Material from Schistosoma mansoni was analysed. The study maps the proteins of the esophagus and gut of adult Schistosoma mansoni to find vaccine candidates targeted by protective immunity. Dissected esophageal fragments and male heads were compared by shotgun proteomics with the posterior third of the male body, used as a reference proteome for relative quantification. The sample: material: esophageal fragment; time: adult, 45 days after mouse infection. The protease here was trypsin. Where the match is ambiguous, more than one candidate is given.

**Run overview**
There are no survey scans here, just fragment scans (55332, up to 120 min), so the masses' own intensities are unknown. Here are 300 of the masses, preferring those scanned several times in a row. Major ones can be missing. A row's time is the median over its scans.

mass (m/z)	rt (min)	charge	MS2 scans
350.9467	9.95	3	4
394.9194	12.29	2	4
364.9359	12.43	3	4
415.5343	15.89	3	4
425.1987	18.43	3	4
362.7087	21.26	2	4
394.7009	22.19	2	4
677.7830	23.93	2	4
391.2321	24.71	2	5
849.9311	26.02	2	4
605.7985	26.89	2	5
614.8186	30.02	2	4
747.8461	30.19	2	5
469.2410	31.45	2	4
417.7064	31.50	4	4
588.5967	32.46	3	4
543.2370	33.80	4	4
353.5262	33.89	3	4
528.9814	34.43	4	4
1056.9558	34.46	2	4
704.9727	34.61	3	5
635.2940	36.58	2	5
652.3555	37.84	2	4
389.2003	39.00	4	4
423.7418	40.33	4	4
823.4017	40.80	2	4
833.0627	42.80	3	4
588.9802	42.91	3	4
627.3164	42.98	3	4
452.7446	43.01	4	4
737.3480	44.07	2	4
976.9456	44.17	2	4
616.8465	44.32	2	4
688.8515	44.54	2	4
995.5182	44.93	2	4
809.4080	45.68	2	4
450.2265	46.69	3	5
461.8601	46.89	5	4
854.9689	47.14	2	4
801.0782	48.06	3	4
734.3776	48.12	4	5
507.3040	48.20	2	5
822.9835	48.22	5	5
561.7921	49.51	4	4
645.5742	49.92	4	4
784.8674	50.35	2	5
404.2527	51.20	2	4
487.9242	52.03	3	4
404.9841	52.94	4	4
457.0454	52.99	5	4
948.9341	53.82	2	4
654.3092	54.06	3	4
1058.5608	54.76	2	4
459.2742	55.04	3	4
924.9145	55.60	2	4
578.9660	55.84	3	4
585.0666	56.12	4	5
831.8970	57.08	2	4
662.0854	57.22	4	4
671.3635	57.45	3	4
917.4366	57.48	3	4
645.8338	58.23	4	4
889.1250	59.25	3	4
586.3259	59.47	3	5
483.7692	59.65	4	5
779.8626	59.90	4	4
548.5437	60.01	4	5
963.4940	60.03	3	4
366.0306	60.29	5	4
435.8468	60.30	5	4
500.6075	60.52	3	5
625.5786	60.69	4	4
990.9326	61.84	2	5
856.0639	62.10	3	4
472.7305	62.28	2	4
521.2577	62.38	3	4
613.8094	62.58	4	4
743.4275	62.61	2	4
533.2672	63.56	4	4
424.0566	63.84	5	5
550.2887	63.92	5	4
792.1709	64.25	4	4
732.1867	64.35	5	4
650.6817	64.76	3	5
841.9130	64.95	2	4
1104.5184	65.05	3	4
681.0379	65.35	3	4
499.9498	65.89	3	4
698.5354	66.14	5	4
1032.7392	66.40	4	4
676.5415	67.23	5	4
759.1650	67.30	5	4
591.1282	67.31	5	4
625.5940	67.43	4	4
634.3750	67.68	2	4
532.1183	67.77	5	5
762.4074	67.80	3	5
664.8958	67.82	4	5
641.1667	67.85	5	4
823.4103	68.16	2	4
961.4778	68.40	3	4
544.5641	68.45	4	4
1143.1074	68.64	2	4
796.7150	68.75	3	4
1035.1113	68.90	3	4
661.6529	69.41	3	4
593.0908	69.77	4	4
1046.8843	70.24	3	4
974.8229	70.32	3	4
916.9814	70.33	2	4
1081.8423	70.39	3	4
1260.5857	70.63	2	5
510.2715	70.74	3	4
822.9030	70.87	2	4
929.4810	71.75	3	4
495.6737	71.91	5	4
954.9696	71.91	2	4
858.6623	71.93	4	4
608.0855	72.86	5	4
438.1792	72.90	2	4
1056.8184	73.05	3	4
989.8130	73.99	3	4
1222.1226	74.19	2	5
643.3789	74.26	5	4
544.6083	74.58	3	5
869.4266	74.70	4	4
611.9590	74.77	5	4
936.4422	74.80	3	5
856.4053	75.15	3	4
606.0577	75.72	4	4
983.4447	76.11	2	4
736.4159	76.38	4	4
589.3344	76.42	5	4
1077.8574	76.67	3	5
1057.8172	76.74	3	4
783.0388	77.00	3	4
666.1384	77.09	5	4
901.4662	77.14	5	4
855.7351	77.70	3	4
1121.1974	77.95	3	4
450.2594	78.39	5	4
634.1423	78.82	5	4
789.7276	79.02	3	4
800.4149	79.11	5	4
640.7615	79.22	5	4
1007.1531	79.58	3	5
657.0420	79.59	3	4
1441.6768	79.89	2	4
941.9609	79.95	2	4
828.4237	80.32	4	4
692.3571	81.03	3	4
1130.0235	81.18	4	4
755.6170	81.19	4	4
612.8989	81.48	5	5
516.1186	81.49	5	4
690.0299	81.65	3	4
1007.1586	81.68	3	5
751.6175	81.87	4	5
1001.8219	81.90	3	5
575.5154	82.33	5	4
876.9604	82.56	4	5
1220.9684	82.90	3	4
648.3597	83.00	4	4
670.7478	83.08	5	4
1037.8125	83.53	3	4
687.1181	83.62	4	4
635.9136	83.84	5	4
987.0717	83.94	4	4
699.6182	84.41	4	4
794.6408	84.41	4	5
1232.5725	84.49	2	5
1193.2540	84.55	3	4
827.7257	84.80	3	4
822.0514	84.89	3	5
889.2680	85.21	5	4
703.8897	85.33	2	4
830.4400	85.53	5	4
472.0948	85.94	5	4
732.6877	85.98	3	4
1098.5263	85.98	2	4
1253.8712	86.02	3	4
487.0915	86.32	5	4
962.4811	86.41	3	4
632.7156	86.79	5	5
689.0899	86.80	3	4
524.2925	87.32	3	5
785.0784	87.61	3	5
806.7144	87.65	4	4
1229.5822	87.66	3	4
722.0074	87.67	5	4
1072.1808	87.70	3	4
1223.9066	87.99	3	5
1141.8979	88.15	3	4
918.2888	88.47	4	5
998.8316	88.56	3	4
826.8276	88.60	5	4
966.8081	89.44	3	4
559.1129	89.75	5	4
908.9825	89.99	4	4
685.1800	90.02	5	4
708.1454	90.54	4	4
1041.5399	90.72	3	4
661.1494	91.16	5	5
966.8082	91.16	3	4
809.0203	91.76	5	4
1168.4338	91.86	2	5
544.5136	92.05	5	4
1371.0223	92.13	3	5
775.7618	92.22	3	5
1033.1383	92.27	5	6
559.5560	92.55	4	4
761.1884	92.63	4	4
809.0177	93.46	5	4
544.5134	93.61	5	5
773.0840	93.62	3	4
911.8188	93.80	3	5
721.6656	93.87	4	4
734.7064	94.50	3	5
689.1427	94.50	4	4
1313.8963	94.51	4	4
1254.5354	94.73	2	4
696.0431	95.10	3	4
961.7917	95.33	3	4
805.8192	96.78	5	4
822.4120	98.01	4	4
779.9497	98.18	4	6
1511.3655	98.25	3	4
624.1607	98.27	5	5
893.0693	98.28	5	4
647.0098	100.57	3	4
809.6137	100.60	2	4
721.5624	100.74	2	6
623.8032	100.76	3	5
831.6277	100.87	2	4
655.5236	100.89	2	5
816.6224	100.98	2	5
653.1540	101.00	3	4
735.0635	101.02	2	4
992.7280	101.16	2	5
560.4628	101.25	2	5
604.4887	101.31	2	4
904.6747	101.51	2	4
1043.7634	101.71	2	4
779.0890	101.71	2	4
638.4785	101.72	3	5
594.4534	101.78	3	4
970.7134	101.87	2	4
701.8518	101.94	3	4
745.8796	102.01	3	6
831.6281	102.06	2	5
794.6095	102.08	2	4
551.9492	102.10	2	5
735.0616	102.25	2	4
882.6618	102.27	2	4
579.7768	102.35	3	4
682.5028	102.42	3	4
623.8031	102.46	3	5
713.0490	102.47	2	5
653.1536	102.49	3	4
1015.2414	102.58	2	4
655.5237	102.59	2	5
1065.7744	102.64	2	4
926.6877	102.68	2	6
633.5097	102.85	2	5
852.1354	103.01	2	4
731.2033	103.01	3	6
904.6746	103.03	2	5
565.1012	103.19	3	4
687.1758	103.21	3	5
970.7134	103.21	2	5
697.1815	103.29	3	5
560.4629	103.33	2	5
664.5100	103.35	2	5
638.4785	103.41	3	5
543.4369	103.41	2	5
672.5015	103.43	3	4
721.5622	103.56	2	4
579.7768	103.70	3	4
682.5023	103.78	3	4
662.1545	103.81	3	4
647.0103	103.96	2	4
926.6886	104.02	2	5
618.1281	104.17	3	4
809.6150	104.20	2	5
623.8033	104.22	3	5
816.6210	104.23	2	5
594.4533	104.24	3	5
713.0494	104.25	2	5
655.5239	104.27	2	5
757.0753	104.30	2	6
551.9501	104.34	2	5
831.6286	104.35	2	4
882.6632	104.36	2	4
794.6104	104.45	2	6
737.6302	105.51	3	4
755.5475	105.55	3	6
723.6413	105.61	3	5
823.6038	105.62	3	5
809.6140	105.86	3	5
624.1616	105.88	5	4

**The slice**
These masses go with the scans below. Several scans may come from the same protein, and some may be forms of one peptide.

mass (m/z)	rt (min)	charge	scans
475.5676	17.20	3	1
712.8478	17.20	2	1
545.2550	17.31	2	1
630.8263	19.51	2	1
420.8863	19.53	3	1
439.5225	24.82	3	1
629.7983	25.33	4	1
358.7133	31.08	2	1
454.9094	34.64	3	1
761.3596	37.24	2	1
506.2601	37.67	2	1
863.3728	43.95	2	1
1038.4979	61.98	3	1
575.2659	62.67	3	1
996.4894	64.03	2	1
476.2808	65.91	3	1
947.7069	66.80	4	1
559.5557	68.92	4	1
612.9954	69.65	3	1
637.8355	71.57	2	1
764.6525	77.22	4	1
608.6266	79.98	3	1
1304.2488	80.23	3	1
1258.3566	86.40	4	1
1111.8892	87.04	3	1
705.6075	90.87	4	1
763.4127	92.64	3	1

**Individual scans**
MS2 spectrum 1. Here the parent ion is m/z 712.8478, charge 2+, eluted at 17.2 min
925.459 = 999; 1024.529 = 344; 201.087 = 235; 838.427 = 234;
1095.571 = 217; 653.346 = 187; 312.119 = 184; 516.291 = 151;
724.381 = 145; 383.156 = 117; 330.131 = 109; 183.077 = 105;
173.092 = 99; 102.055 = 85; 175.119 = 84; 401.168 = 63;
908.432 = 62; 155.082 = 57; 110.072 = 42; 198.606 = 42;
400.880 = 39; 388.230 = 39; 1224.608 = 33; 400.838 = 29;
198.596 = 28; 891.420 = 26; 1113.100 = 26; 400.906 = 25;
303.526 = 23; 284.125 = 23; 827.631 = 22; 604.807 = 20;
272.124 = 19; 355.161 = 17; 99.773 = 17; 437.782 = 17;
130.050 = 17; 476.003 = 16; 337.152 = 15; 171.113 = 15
Candidate: EAEAVSNAHQNVR, almost certain, 99%
Protein: Putative membrane traffic protein (G4V9S3)
Peaks accounted for: a1 at 102.055; immonium H at 110.072; int(AV) at 171.113; a2 at 173.092; y1 at 175.119; b2-H2O at 183.077; b2 at 201.087; int(AEA) at 272.124; b3-H2O at 312.119; b3 at 330.131; b4-H2O at 383.156; y3 at 388.230; b4 at 401.168; y4 at 516.291; y5 at 653.346; y6 at 724.381; y7 at 838.427; y8-NH3 at 908.432; y8 at 925.459; y9 at 1024.529; y10 at 1095.571; y11 at 1224.608

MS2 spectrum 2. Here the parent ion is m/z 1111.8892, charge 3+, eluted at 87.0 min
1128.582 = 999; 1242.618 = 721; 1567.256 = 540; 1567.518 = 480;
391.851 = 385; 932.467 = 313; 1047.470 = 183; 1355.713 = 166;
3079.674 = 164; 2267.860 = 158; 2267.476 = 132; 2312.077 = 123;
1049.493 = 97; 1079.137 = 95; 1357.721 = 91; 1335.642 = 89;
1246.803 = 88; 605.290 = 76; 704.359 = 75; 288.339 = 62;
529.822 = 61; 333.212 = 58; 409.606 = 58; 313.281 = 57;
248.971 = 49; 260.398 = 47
Candidate: ADGNFEVTNVPSGSYIVEVINPVYYFQGVR, about even, 60%
Protein: DUF2012 domain-containing protein (A0A3Q0KGP0), if the peptide is right
Peaks accounted for: int(PSGSYI) at 605.290; y7 at 932.467; b10 at 1047.470; y9 at 1128.582; y10 at 1242.618; y11 at 1355.713

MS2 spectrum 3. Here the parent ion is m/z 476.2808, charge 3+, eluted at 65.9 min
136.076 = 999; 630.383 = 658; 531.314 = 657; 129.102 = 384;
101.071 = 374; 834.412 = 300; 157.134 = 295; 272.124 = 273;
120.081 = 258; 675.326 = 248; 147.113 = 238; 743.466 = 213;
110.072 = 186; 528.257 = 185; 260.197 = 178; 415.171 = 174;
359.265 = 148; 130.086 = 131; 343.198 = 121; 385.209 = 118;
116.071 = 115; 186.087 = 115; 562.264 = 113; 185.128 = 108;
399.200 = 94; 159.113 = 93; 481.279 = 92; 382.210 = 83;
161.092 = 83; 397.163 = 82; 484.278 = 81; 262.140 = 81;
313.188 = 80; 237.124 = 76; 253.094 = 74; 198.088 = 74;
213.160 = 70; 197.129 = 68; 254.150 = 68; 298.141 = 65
Candidate: ALQSVGQIVGDVLK, almost certain, 99%
Protein: Putative 26s protease regulatory subunit S10b (G4VTJ6)
Peaks accounted for: immonium Q at 101.071; y1-H2O at 129.102; y1-NH3 at 130.086; y1 at 147.113; a2 at 157.134; b2 at 185.128; y2 at 260.197; int(VGD) at 272.124; b3 at 313.188; y3 at 359.265; b4-H2O at 382.210; int(IVGD) at 385.209; b5-H2O at 481.279; y5 at 531.314; y6 at 630.383; y7 at 743.466

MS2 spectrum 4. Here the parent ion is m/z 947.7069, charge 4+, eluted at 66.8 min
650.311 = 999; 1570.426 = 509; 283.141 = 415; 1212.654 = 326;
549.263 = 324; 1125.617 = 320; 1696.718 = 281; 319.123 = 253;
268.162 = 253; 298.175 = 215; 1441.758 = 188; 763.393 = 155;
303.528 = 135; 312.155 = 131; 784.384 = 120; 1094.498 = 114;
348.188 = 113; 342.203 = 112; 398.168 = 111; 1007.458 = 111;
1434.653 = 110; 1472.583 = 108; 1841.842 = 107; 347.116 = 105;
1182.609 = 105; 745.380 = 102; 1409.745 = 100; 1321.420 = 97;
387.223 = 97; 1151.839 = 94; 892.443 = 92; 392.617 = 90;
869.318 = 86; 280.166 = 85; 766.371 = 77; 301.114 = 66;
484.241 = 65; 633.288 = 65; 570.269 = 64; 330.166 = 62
Candidate: ATLTDPNAPVTLTNITMISHPFDNESDEITSNNSK, highly likely, 90%
Protein: Putative membrane traffic protein (G4V9S3)
Peaks accounted for: b3-H2O at 268.162; int(PVT-H2O) at 280.166; int(PNA) at 283.141; int(PVT) at 298.175; int(LTD-H2O) at 312.155; int(LTD) at 330.166; y3 at 348.188; b4 at 387.223; int(DPNA) at 398.168; b5-H2O at 484.241; y5 at 549.263; y6-NH3 at 633.288; y6 at 650.311; y7-H2O at 745.380; y7 at 763.393; b8-H2O at 766.371; b8 at 784.384; y8 at 892.443; y9 at 1007.458; y10 at 1094.498; b14 at 1409.745; y15 at 1696.718

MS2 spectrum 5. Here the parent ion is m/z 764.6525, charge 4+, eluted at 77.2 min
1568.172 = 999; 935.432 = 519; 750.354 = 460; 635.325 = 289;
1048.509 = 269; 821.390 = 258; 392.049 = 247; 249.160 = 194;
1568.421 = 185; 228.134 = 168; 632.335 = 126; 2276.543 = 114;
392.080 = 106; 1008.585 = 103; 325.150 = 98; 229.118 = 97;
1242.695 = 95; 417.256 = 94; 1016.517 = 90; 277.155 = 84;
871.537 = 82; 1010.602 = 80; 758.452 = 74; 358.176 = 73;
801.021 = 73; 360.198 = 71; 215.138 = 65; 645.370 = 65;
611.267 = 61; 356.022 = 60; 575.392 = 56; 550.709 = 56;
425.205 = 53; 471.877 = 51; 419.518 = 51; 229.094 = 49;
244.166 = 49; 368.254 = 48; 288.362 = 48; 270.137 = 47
Candidate: EVFAALLNNDPSDQLSVAYHLIIDNKR, highly likely, 90%
Protein: non-specific serine/threonine protein kinase (A0A3G6V9T0)
Peaks accounted for: b2 at 229.118; b3-H2O at 358.176; y3 at 417.256; y5 at 645.370; y6 at 758.452; y7 at 871.537; y8 at 1008.585; y10 at 1242.695
Apparently also in the isolation window: ELAEINAEFDILNADFQNAR, charge 3, m/z 765.04; its peaks: y3 at 360.198; y5 at 635.325; y6 at 750.354; y7 at 821.390; y8 at 935.432

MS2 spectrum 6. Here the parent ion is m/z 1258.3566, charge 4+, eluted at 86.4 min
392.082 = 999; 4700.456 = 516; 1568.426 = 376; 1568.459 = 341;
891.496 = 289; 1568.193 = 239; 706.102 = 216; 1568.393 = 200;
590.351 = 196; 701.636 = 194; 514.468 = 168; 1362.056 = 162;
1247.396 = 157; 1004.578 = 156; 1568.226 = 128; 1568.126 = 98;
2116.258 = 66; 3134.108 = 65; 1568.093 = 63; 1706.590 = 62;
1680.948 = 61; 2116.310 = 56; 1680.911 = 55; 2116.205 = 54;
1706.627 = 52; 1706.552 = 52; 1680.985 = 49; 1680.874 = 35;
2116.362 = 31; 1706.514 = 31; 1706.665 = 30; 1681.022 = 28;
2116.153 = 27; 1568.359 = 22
Candidate: not identified

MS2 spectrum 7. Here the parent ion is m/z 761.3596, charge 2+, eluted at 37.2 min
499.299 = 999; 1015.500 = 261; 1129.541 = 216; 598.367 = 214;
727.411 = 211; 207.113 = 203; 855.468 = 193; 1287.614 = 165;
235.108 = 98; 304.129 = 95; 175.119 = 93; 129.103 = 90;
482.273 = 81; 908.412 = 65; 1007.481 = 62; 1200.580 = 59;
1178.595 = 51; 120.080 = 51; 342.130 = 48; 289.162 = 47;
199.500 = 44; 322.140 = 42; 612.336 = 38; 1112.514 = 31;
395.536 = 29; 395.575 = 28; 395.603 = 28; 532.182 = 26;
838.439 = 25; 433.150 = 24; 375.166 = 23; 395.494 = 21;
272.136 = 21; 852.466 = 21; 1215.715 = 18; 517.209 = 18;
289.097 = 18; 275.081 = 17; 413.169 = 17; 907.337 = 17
Candidate: SFSANC(cam)QEVPINR, almost certain, 99%
Protein: non-specific serine/threonine protein kinase (A0A3G6V9T0)
Peaks accounted for: immonium F at 120.080; y1 at 175.119; a2 at 207.113; b2 at 235.108; y2-NH3 at 272.136; int(NC(cam)) at 275.081; int(C(cam)Q) at 289.097; y2 at 289.162; b3-H2O at 304.129; b3 at 322.140; b4-H2O at 375.166; int(SANC(cam)) at 433.150; y4-NH3 at 482.273; y4 at 499.299; int(C(cam)QEV) at 517.209; int(NC(cam)QE) at 532.182; y5 at 598.367; y6 at 727.411; y7-NH3 at 838.439; y7 at 855.468; y8 at 1015.500; y9-NH3 at 1112.514; y9 at 1129.541; y10 at 1200.580; y11 at 1287.614

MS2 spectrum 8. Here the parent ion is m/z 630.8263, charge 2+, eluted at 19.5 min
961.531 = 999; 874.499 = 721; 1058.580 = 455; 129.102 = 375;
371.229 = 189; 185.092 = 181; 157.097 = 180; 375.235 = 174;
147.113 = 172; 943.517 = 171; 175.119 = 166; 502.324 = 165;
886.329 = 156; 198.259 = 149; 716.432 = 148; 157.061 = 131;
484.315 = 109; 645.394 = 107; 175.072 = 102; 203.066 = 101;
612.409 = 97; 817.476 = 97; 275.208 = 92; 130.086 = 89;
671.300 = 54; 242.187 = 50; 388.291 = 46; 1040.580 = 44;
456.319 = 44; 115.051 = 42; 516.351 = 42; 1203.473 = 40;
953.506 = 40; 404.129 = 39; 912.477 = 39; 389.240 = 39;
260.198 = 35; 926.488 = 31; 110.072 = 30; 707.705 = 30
Candidate: SDPSGTAEQLKK, almost certain, 99%
Protein: Putative membrane traffic protein (G4V9S3)
Peaks accounted for: y1-H2O at 129.102; y1-NH3 at 130.086; y1 at 147.113; int(PS-CO) at 157.097; a2 at 175.072; int(PS) at 185.092; b2 at 203.066; int(LK) at 242.187; y2 at 275.208; y3 at 388.291; y4 at 516.351; y5 at 645.394; y6 at 716.432; y7 at 817.476; y8 at 874.499; y9-H2O at 943.517; y9 at 961.531; y10-H2O at 1040.580; y10 at 1058.580

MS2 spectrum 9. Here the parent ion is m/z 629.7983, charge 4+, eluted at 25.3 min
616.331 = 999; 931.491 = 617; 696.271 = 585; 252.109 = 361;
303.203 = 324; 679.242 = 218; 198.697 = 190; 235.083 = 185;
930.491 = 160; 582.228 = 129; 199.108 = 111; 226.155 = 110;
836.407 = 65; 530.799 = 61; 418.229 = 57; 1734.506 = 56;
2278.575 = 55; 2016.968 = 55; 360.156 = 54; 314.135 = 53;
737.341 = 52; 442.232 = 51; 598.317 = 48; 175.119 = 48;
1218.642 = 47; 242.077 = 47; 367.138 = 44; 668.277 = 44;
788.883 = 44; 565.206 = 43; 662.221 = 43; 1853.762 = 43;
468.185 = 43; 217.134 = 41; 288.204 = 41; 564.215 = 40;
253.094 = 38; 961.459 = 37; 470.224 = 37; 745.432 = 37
Candidate: NHDTNNPFDDKASTNTKPTN(deam)GVK, highly likely, 90%
Protein: Putative membrane traffic protein (G4V9S3)
Peaks accounted for: int(PT) at 199.108; int(KP) at 226.155; b2-NH3 at 235.083; b2 at 252.109; int(HD) at 253.094; y3 at 303.203; int(PTN(deam)) at 314.135; int(PFD) at 360.156; b3 at 367.138; y4 at 418.229; int(KPTN(deam)) at 442.232; b4 at 468.185; int(PTN(deam)GV) at 470.224; b5-H2O at 564.215; b5-NH3 at 565.206; b5 at 582.228; y6-H2O at 598.317; y6 at 616.331; a6 at 668.277; b6-NH3 at 679.242; b6 at 696.271; y12 at 1218.642

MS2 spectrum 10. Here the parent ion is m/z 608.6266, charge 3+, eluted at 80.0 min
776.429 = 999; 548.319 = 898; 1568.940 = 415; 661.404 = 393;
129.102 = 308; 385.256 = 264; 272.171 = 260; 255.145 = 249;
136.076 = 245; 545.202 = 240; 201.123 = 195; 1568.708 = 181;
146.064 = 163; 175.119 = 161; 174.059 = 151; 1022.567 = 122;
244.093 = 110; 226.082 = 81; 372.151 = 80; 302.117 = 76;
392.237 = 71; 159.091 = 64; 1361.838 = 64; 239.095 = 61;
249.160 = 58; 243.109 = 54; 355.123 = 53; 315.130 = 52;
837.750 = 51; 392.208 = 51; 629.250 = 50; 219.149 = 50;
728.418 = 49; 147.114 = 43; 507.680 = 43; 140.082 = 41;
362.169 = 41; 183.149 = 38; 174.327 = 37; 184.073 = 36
Candidate: (ac)-MQNEAGEFVDIYIPR, almost certain, 99%
Protein: 40S ribosomal protein S21 (G4VQS2)
Peaks accounted for: immonium Y at 136.076; a1 at 146.064; b1 at 174.059; y1 at 175.119; int(NE-H2O) at 226.082; int(QN) at 243.109; int(NE) at 244.093; y2-NH3 at 255.145; y2 at 272.171; b2 at 302.117; int(NEA) at 315.130; int(FVD) at 362.169; int(QNE) at 372.151; y3 at 385.256; b4 at 545.202; y4 at 548.319; y5 at 661.404; y6 at 776.429; y8 at 1022.567

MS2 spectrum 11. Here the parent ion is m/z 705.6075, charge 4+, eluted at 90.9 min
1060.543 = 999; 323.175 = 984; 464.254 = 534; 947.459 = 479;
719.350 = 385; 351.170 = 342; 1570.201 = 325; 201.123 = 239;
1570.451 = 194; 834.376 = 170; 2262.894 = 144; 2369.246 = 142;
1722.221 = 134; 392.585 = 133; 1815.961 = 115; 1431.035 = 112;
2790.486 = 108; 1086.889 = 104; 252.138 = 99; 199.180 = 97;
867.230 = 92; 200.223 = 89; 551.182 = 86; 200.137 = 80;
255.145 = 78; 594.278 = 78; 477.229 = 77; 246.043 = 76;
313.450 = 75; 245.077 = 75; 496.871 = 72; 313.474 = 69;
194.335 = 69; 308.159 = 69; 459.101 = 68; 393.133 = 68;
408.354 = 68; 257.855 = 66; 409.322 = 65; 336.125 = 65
Candidate: unassigned

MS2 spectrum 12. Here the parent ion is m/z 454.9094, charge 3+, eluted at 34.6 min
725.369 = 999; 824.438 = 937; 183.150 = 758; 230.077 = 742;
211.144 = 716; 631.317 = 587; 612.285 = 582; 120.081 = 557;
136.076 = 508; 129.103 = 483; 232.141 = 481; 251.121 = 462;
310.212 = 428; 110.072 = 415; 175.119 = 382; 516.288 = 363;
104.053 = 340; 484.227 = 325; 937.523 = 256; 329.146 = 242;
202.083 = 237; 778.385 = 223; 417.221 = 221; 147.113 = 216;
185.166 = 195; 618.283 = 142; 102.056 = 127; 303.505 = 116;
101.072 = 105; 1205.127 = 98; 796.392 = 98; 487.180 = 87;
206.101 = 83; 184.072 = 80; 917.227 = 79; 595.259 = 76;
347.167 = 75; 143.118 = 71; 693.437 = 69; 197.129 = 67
Candidate: NDVPLVIQHN(deam)GR, almost certain, 99%
Protein: Basigin (A0A5K4F2R6)
Peaks accounted for: immonium Q at 101.072; immonium H at 110.072; y1 at 175.119; int(PL-CO) at 183.150; int(VP) at 197.129; a2 at 202.083; int(PL) at 211.144; b2 at 230.077; y2 at 232.141; int(VPL) at 310.212; b3 at 329.146; y3 at 347.167; y4 at 484.227; y5-NH3 at 595.259; y5 at 612.285; y6 at 725.369; y7 at 824.438; y8 at 937.523

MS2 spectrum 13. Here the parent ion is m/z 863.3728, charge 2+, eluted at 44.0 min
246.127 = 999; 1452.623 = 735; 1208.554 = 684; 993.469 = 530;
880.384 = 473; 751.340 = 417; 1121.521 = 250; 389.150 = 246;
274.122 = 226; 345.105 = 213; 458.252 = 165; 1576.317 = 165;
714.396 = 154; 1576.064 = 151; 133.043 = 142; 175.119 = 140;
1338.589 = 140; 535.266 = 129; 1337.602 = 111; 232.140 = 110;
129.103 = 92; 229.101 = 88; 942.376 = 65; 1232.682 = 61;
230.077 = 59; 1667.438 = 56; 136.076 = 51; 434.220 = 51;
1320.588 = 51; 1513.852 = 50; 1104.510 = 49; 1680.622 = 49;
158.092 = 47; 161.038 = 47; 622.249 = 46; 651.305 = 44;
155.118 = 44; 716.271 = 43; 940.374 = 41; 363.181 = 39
Candidate: C(cam)IDESQLESETAMGR, almost certain, 99%
Protein: non-specific serine/threonine protein kinase (A0A3G6V9T0)
Peaks accounted for: a1 at 133.043; y1-NH3 at 158.092; y1 at 175.119; y2 at 232.140; a2 at 246.127; b2 at 274.122; y3 at 363.181; b3 at 389.150; y4 at 434.220; y5 at 535.266; y7 at 751.340; y8 at 880.384; y9 at 993.469; y10 at 1121.521; y11 at 1208.554; y12 at 1337.602; y13 at 1452.623

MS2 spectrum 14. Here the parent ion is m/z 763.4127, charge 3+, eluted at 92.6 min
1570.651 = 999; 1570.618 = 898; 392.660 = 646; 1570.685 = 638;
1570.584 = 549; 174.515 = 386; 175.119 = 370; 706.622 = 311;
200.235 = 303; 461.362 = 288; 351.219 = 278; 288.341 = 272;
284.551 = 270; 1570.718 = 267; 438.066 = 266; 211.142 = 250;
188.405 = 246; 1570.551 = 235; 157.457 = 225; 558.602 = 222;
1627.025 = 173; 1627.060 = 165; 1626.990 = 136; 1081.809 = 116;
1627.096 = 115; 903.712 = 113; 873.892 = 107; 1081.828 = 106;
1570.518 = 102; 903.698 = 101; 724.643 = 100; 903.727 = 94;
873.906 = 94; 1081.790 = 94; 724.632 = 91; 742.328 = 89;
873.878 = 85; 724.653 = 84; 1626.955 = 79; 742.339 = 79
Candidate: unassigned

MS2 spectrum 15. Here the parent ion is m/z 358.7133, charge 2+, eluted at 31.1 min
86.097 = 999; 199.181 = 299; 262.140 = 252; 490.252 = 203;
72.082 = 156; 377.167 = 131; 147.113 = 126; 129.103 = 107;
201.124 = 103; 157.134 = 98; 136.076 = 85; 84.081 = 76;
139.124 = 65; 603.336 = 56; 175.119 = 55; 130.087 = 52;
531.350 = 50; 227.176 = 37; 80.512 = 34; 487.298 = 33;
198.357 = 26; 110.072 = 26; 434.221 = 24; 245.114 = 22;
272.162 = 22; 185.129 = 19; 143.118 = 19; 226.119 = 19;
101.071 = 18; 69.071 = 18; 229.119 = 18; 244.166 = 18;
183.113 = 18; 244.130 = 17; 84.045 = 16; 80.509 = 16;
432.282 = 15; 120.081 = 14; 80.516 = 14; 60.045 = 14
Candidate: LGRSGAR, highly likely, 85%
Protein: non-specific serine/threonine protein kinase (A0A3Q0KQ33)
Peaks accounted for: immonium S at 60.045; immonium L/I at 86.097; a2 at 143.118; y1 at 175.119; y6 at 603.336

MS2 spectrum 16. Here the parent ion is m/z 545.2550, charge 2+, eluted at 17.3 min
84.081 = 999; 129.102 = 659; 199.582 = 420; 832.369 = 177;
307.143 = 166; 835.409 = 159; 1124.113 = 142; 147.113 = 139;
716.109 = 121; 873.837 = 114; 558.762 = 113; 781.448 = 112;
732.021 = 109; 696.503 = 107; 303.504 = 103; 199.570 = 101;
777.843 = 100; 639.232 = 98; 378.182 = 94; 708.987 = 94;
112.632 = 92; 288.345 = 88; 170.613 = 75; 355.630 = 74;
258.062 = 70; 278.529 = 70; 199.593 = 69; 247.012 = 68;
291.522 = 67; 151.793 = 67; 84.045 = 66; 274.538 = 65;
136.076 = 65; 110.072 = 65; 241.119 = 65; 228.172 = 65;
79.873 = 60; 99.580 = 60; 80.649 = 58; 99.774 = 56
Candidate: KEYYQAC(cam)K, highly likely, 90%
Protein: Putative membrane traffic protein (G4V9S3)
Peaks accounted for: immonium E-H2O at 84.045; immonium K-NH3 at 84.081; y1-H2O at 129.102; immonium Y at 136.076; y1 at 147.113; b2-NH3 at 241.119; y2 at 307.143; y3 at 378.182; y6 at 832.369

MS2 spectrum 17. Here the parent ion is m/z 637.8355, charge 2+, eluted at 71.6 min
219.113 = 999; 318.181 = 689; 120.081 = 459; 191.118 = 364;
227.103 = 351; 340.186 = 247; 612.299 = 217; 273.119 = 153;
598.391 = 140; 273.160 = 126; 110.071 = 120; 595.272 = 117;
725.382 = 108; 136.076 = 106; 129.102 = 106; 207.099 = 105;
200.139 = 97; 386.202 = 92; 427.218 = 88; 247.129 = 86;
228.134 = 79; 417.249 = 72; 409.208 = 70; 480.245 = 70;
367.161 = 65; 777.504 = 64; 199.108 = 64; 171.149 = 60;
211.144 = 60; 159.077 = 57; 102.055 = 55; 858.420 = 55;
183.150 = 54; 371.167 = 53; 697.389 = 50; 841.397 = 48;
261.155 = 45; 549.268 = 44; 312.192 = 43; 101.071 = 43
Candidate: AFVVPEISANLD, highly likely, 90%
Protein: 26S proteasome complex subunit SEM1 (G4VJ62)
Peaks accounted for: immonium E at 102.055; immonium F at 120.081; int(SA) at 159.077; a2 at 191.118; int(PE-CO) at 199.108; int(NL-CO) at 200.139; b2 at 219.113; int(PE) at 227.103; int(NL) at 228.134; y2 at 247.129; int(SAN) at 273.119; b3 at 318.181; int(PEI) at 340.186; int(ISAN) at 386.202; b4 at 417.249; int(PEIS) at 427.218; int(PEISAN) at 612.299; y8-NH3 at 841.397; y8 at 858.420

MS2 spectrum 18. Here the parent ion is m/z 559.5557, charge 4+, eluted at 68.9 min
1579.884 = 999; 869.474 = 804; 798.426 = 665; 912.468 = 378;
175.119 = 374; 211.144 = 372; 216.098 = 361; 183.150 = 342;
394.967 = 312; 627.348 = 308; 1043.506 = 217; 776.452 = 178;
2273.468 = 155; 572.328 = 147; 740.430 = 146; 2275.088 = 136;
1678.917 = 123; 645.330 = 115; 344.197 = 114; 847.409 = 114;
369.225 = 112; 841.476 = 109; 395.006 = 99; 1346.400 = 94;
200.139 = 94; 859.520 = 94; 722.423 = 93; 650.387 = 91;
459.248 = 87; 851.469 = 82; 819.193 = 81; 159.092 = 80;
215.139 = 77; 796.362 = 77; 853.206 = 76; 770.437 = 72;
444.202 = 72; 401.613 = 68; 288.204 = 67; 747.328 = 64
Candidate: ELREVIELPLMNPELFHR, almost certain, 99%
Protein: Putative 26s protease regulatory subunit S10b (G4VTJ6)
Peaks accounted for: y1 at 175.119; int(LP-CO) at 183.150; int(LP) at 211.144; a2 at 215.139; y3 at 459.248; y4 at 572.328; b5 at 627.348; b6-H2O at 722.423; b6 at 740.430; y6 at 798.426; a7 at 841.476; b7-H2O at 851.469; b7 at 869.474; y7 at 912.468; y8 at 1043.506

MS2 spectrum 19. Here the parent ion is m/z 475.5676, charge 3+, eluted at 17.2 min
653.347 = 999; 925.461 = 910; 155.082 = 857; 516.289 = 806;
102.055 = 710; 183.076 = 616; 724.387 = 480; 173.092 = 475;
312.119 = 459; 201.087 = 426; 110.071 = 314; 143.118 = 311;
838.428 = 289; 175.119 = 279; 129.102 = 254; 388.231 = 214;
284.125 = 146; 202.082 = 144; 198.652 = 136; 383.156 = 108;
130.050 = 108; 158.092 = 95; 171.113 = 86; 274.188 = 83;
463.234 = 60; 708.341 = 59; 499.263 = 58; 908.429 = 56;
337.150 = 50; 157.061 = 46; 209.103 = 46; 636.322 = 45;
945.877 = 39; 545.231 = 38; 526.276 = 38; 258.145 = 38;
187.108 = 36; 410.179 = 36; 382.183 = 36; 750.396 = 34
The same neutral mass as scan 1, in a different charge state and at about the same time. Shared peaks include that scan's b2, y1, y3, y4, y5, y6, y7 and y8.
Candidate: EAEAVSNAHQNVR, almost certain, 99%
Protein: Putative membrane traffic protein (G4V9S3)
Peaks accounted for: a1 at 102.055; immonium H at 110.071; int(AV-CO) at 143.118; y1-NH3 at 158.092; int(AV) at 171.113; a2 at 173.092; y1 at 175.119; b2-H2O at 183.076; int(VS) at 187.108; b2 at 201.087; int(SN) at 202.082; int(AH) at 209.103; int(AVS) at 258.145; y2 at 274.188; b3-H2O at 312.119; b4-H2O at 383.156; y3 at 388.231; int(SNAH) at 410.179; y8(2+) at 463.234; y4-NH3 at 499.263; y4 at 516.289; y5-NH3 at 636.322; y5 at 653.347; y6 at 724.387; y7 at 838.428; y8-NH3 at 908.429; y8 at 925.461

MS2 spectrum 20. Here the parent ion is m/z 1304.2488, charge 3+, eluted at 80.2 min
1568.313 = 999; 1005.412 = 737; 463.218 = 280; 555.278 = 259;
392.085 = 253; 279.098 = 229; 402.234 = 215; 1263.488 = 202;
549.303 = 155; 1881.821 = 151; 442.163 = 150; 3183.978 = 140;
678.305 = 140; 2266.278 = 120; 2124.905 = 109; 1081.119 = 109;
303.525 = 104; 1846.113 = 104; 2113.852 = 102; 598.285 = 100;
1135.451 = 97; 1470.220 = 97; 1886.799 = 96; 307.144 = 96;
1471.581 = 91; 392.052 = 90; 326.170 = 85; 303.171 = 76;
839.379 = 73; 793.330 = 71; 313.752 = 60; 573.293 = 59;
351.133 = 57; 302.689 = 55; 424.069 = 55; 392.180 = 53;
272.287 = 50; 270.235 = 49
Candidate: ALYDYVGQDGDEISFLAGDTFEKLEEPDDQGWC(cam)K, about even, 60%
Protein: Putative membrane traffic protein (G4V9S3), if the peptide is right
Peaks accounted for: y2 at 307.144; int(LYD) at 392.180; int(YDY) at 442.163; b4 at 463.218; y5 at 678.305; y6 at 793.330; y8 at 1005.412; y10 at 1263.488; y15 at 1881.821; y18 at 2124.905

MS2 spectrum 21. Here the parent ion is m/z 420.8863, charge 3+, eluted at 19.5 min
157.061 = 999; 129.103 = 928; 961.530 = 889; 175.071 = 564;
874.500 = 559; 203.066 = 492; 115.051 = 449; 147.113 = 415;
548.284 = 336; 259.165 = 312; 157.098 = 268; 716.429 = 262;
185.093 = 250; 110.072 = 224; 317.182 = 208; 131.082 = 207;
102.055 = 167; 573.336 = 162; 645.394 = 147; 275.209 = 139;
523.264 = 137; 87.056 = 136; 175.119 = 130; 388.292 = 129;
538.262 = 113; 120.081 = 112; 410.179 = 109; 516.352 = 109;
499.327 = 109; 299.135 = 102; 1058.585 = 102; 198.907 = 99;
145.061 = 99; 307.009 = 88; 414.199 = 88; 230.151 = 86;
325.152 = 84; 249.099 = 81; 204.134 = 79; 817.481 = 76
Same neutral mass as scan 8, at another charge and at about the same time. Recurring here: scan 8's y3, y4, y5, y6, y7, y8, y9 and y10.
Candidate: SDPSGTAEQLKK, almost certain, 99%
Protein: Putative membrane traffic protein (G4V9S3)
Peaks accounted for: immonium E at 102.055; y1-H2O at 129.103; y1 at 147.113; a2 at 175.071; b2 at 203.066; y2 at 275.209; y3 at 388.292; int(PSGTA) at 414.199; y4-NH3 at 499.327; y4 at 516.352; y5 at 645.394; y6 at 716.429; y7 at 817.481; y8 at 874.500; y9 at 961.530; y10 at 1058.585

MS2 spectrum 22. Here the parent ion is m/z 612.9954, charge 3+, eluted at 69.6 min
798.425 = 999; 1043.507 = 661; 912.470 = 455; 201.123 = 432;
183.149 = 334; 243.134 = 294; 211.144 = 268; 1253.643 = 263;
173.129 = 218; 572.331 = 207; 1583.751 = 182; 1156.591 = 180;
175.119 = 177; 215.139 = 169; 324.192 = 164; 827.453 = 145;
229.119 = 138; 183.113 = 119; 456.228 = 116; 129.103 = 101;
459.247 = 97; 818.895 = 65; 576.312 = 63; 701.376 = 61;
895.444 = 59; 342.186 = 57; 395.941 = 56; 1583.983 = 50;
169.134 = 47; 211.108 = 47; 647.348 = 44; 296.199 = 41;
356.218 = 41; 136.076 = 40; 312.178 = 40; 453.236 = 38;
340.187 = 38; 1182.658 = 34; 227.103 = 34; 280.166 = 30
Compared with scan 18, this peptide measures about 398.23 Da lighter. Shared peaks include that scan's y1, y3, y4, y6, y7 and y8. Shifted by that mass: that scan's b5 to 229.119 (b2 here).
Candidate: EVIELPLMNPELFHR, almost certain, 99%
Protein: Putative 26s protease regulatory subunit S10b (G4VTJ6)
Peaks accounted for: y1 at 175.119; int(LP-CO) at 183.149; a2 at 201.123; b2-H2O at 211.108; int(LP) at 211.144; int(IE-CO) at 215.139; int(PE) at 227.103; b2 at 229.119; int(IE) at 243.134; y2 at 312.178; b3-H2O at 324.192; int(ELP) at 340.187; y5-H2O(2+) at 342.186; int(IEL) at 356.218; b4-H2O at 453.236; int(PLMN) at 456.228; y3 at 459.247; y4 at 572.331; y5 at 701.376; y6 at 798.425; y7-NH3 at 895.444; y7 at 912.470; y8 at 1043.507; y9 at 1156.591; y10 at 1253.643

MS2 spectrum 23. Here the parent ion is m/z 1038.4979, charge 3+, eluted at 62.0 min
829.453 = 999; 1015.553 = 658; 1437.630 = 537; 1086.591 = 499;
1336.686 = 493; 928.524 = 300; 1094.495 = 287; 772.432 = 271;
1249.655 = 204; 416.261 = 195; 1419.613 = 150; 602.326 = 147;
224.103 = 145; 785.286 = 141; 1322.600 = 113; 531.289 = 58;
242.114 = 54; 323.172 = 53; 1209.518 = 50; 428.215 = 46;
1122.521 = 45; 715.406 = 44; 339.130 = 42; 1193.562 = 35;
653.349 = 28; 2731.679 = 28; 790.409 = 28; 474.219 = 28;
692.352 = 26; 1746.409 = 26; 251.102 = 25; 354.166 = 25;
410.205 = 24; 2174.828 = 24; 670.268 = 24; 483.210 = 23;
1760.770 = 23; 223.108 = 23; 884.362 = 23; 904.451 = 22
Candidate: EVDPLVHNMSAEDPGSVSYASVGGLADQIR, almost certain, 99%
Protein: Putative 26s protease regulatory subunit S10b (G4VTJ6)
Peaks accounted for: int(SY-CO) at 223.108; int(PGS-H2O) at 224.103; int(PGS) at 242.114; int(SY) at 251.102; y3 at 416.261; int(LADQ) at 428.215; y4 at 531.289; y5 at 602.326; b6 at 653.349; int(PLVHNM) at 692.352; y6 at 715.406; y7 at 772.432; b7 at 790.409; y8 at 829.453; b8 at 904.451; y9 at 928.524; y10 at 1015.553; y11 at 1086.591; b10 at 1122.521; b11 at 1193.562; y12 at 1249.655; b12 at 1322.600; y13 at 1336.686; b13-H2O at 1419.613; b13 at 1437.630; b17-NH3 at 1760.770

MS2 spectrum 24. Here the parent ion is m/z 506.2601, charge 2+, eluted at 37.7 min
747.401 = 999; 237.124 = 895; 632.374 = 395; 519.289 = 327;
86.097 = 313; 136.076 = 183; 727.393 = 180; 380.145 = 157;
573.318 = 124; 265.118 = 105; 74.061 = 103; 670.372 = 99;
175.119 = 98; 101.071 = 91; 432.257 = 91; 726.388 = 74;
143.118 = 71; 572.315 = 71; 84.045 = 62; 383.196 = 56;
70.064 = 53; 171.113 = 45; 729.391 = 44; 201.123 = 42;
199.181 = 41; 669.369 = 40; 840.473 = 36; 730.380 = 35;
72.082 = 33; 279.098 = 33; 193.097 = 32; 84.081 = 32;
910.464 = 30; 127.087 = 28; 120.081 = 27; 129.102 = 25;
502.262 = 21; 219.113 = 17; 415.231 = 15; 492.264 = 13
Candidate: TYDLSGSIR, almost certain, 99%
Protein: 40S ribosomal protein S21 (G4VQS2)
Peaks accounted for: a1 at 74.061; immonium L/I at 86.097; immonium Y at 136.076; y1 at 175.119; int(LS) at 201.123; a2 at 237.124; b2 at 265.118; int(YD) at 279.098; b3 at 380.145; y4-NH3 at 415.231; y4 at 432.257; y5-NH3 at 502.262; y5 at 519.289; y6 at 632.374; y7-H2O at 729.391; y7-NH3 at 730.380; y7 at 747.401; y8 at 910.464

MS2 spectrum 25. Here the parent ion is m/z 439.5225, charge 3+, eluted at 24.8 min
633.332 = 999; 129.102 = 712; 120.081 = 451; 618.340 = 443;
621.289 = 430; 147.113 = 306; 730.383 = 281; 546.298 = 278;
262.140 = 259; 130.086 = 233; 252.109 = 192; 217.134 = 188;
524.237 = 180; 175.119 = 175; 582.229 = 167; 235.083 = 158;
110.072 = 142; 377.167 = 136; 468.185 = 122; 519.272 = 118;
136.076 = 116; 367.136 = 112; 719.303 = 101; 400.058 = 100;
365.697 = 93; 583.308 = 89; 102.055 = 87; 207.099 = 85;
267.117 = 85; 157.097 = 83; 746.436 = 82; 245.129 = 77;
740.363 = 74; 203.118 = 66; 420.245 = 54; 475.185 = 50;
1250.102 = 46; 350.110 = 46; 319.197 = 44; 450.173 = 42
Relative to scan 9, the neutral mass is about 1199.62 Da lighter. The peaks in common include that scan's b2, b3, b4 and b5.
Candidate: NHDTNNPFDDK, almost certain, 99%
Protein: Putative membrane traffic protein (G4V9S3)
Peaks accounted for: immonium H at 110.072; immonium F at 120.081; y1-H2O at 129.102; y1-NH3 at 130.086; y1 at 147.113; b2-NH3 at 235.083; b2 at 252.109; y2 at 262.140; b3-NH3 at 350.110; b3 at 367.136; y3 at 377.167; b4-H2O at 450.173; b4 at 468.185; int(PFDD) at 475.185; y4 at 524.237; b5 at 582.229; y5 at 621.289

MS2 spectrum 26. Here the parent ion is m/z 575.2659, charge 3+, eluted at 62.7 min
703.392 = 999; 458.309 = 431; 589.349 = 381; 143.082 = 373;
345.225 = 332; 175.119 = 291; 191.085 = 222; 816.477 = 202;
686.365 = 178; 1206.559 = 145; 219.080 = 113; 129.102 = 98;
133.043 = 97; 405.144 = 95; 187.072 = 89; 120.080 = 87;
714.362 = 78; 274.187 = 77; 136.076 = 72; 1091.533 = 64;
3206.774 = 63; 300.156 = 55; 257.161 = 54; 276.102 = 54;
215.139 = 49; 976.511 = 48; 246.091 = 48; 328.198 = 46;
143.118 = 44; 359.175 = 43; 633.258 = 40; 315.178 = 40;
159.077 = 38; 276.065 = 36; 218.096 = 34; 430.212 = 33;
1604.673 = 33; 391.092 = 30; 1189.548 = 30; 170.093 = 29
Candidate: SMGEIDDC(cam)INMLAVR, almost certain, 99%
Protein: 40S ribosomal protein S21 (G4VQS2)
Peaks accounted for: immonium C(cam) at 133.043; int(GE-CO) at 159.077; y1 at 175.119; int(GE) at 187.072; a2 at 191.085; int(NM-CO) at 218.096; b2 at 219.080; int(NM) at 246.091; y2-NH3 at 257.161; y2 at 274.187; int(DC(cam)) at 276.065; b3 at 276.102; int(GEI) at 300.156; y3-NH3 at 328.198; y3 at 345.225; int(INM) at 359.175; int(DDC(cam)) at 391.092; b4 at 405.144; int(NMLA) at 430.212; y4 at 458.309; y5 at 589.349; b6 at 633.258; y6-NH3 at 686.365; y6 at 703.392; y7 at 816.477; y8 at 976.511; y9 at 1091.533; y10 at 1206.559

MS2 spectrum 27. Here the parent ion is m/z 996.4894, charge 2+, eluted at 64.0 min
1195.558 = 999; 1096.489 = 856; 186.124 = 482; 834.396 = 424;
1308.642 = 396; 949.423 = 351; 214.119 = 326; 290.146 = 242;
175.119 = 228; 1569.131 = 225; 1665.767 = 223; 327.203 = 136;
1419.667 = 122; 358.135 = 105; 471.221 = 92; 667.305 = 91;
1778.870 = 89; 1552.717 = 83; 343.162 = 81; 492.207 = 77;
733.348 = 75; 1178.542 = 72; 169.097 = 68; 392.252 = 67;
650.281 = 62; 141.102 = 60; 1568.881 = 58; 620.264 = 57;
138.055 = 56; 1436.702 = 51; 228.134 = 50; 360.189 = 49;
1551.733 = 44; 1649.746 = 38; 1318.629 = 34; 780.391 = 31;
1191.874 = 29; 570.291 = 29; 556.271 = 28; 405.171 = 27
Candidate: NVLNDQIVFDTIQSDDR, almost certain, 99%
Protein: Basigin (A0A5K4F2R6)
Peaks accounted for: y1 at 175.119; a2 at 186.124; b2 at 214.119; int(LN) at 228.134; y2 at 290.146; b3 at 327.203; int(LND) at 343.162; int(NDQ) at 358.135; y3 at 405.171; int(LNDQ) at 471.221; y4 at 492.207; b5 at 556.271; y5 at 620.264; b6-NH3 at 667.305; y6 at 733.348; b7-NH3 at 780.391; y7 at 834.396; y8 at 949.423; y9 at 1096.489; y10-NH3 at 1178.542; y10 at 1195.558; y11 at 1308.642; y12-NH3 at 1419.667; y12 at 1436.702; y13 at 1551.733; y14 at 1665.767; y15 at 1778.870

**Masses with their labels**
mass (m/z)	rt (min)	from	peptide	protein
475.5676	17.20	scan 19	EAEAVSNAHQNVR	Putative membrane traffic protein (G4V9S3)
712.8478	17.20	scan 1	EAEAVSNAHQNVR	Putative membrane traffic protein (G4V9S3)
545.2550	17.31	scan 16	KEYYQAC(cam)K	Putative membrane traffic protein (G4V9S3)
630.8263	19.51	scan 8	SDPSGTAEQLKK	Putative membrane traffic protein (G4V9S3)
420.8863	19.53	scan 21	SDPSGTAEQLKK	Putative membrane traffic protein (G4V9S3)
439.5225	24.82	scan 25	NHDTNNPFDDK	Putative membrane traffic protein (G4V9S3)
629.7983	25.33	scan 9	NHDTNNPFDDKASTNTKPTN(deam)GVK	Putative membrane traffic protein (G4V9S3)
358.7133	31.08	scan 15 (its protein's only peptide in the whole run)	LGRSGAR	non-specific serine/threonine protein kinase (A0A3Q0KQ33) (rests on one peptide)
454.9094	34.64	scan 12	NDVPLVIQHN(deam)GR	Basigin (A0A5K4F2R6)
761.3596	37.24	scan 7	SFSANC(cam)QEVPINR	non-specific serine/threonine protein kinase (A0A3G6V9T0)
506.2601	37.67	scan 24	TYDLSGSIR	40S ribosomal protein S21 (G4VQS2)
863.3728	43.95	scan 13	C(cam)IDESQLESETAMGR	non-specific serine/threonine protein kinase (A0A3G6V9T0)
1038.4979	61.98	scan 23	EVDPLVHNMSAEDPGSVSYASVGGLADQIR	Putative 26s protease regulatory subunit S10b (G4VTJ6)
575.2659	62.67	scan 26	SMGEIDDC(cam)INMLAVR	40S ribosomal protein S21 (G4VQS2)
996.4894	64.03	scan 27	NVLNDQIVFDTIQSDDR	Basigin (A0A5K4F2R6)
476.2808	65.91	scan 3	ALQSVGQIVGDVLK	Putative 26s protease regulatory subunit S10b (G4VTJ6)
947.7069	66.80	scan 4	ATLTDPNAPVTLTNITMISHPFDNESDEITSNNSK	Putative membrane traffic protein (G4V9S3)
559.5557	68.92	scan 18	ELREVIELPLMNPELFHR	Putative 26s protease regulatory subunit S10b (G4VTJ6)
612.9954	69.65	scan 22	EVIELPLMNPELFHR	Putative 26s protease regulatory subunit S10b (G4VTJ6)
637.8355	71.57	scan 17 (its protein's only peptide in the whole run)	AFVVPEISANLD	26S proteasome complex subunit SEM1 (G4VJ62) (rests on one peptide)
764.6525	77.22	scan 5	EVFAALLNNDPSDQLSVAYHLIIDNKR	non-specific serine/threonine protein kinase (A0A3G6V9T0)
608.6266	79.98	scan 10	(ac)-MQNEAGEFVDIYIPR	40S ribosomal protein S21 (G4VQS2)
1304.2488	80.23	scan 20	ALYDYVGQDGDEISFLAGDTFEKLEEPDDQGWC(cam)K (uncertain)	Putative membrane traffic protein (G4V9S3), if the peptide is right
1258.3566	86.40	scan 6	unknown	-
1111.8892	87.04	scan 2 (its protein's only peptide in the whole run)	ADGNFEVTNVPSGSYIVEVINPVYYFQGVR (uncertain)	DUF2012 domain-containing protein (A0A3Q0KGP0), if the peptide is right (rests on one peptide)
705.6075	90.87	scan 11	unknown	-
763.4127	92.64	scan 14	unknown	-

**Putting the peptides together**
- Scans 1, 4, 8, 9, 16, 19, 21 and 25: 6 peptides of Putative membrane traffic protein (G4V9S3). These scans cover residues 89-101, 159-166, 180-191, 319-353 and 374-396 of its 495 residues. Scan 20 may belong here too.
- Scans 3, 18, 22 and 23: 4 peptides of Putative 26s protease regulatory subunit S10b (G4VTJ6). These scans cover residues 55-68 and 120-167 of its 395 residues.
- Scans 5, 7 and 13: 3 peptides of non-specific serine/threonine protein kinase (A0A3G6V9T0). These scans cover residues 310-336, 546-560 and 616-628 of its 651 residues.
- Scans 10, 24 and 26: 3 peptides of 40S ribosomal protein S21 (G4VQS2). These scans cover residues 1-15 and 53-76 of its 90 residues.
- Scans 12 and 27: 2 peptides of Basigin (A0A5K4F2R6). These scans cover residues 290-301 and 318-334 of its 429 residues.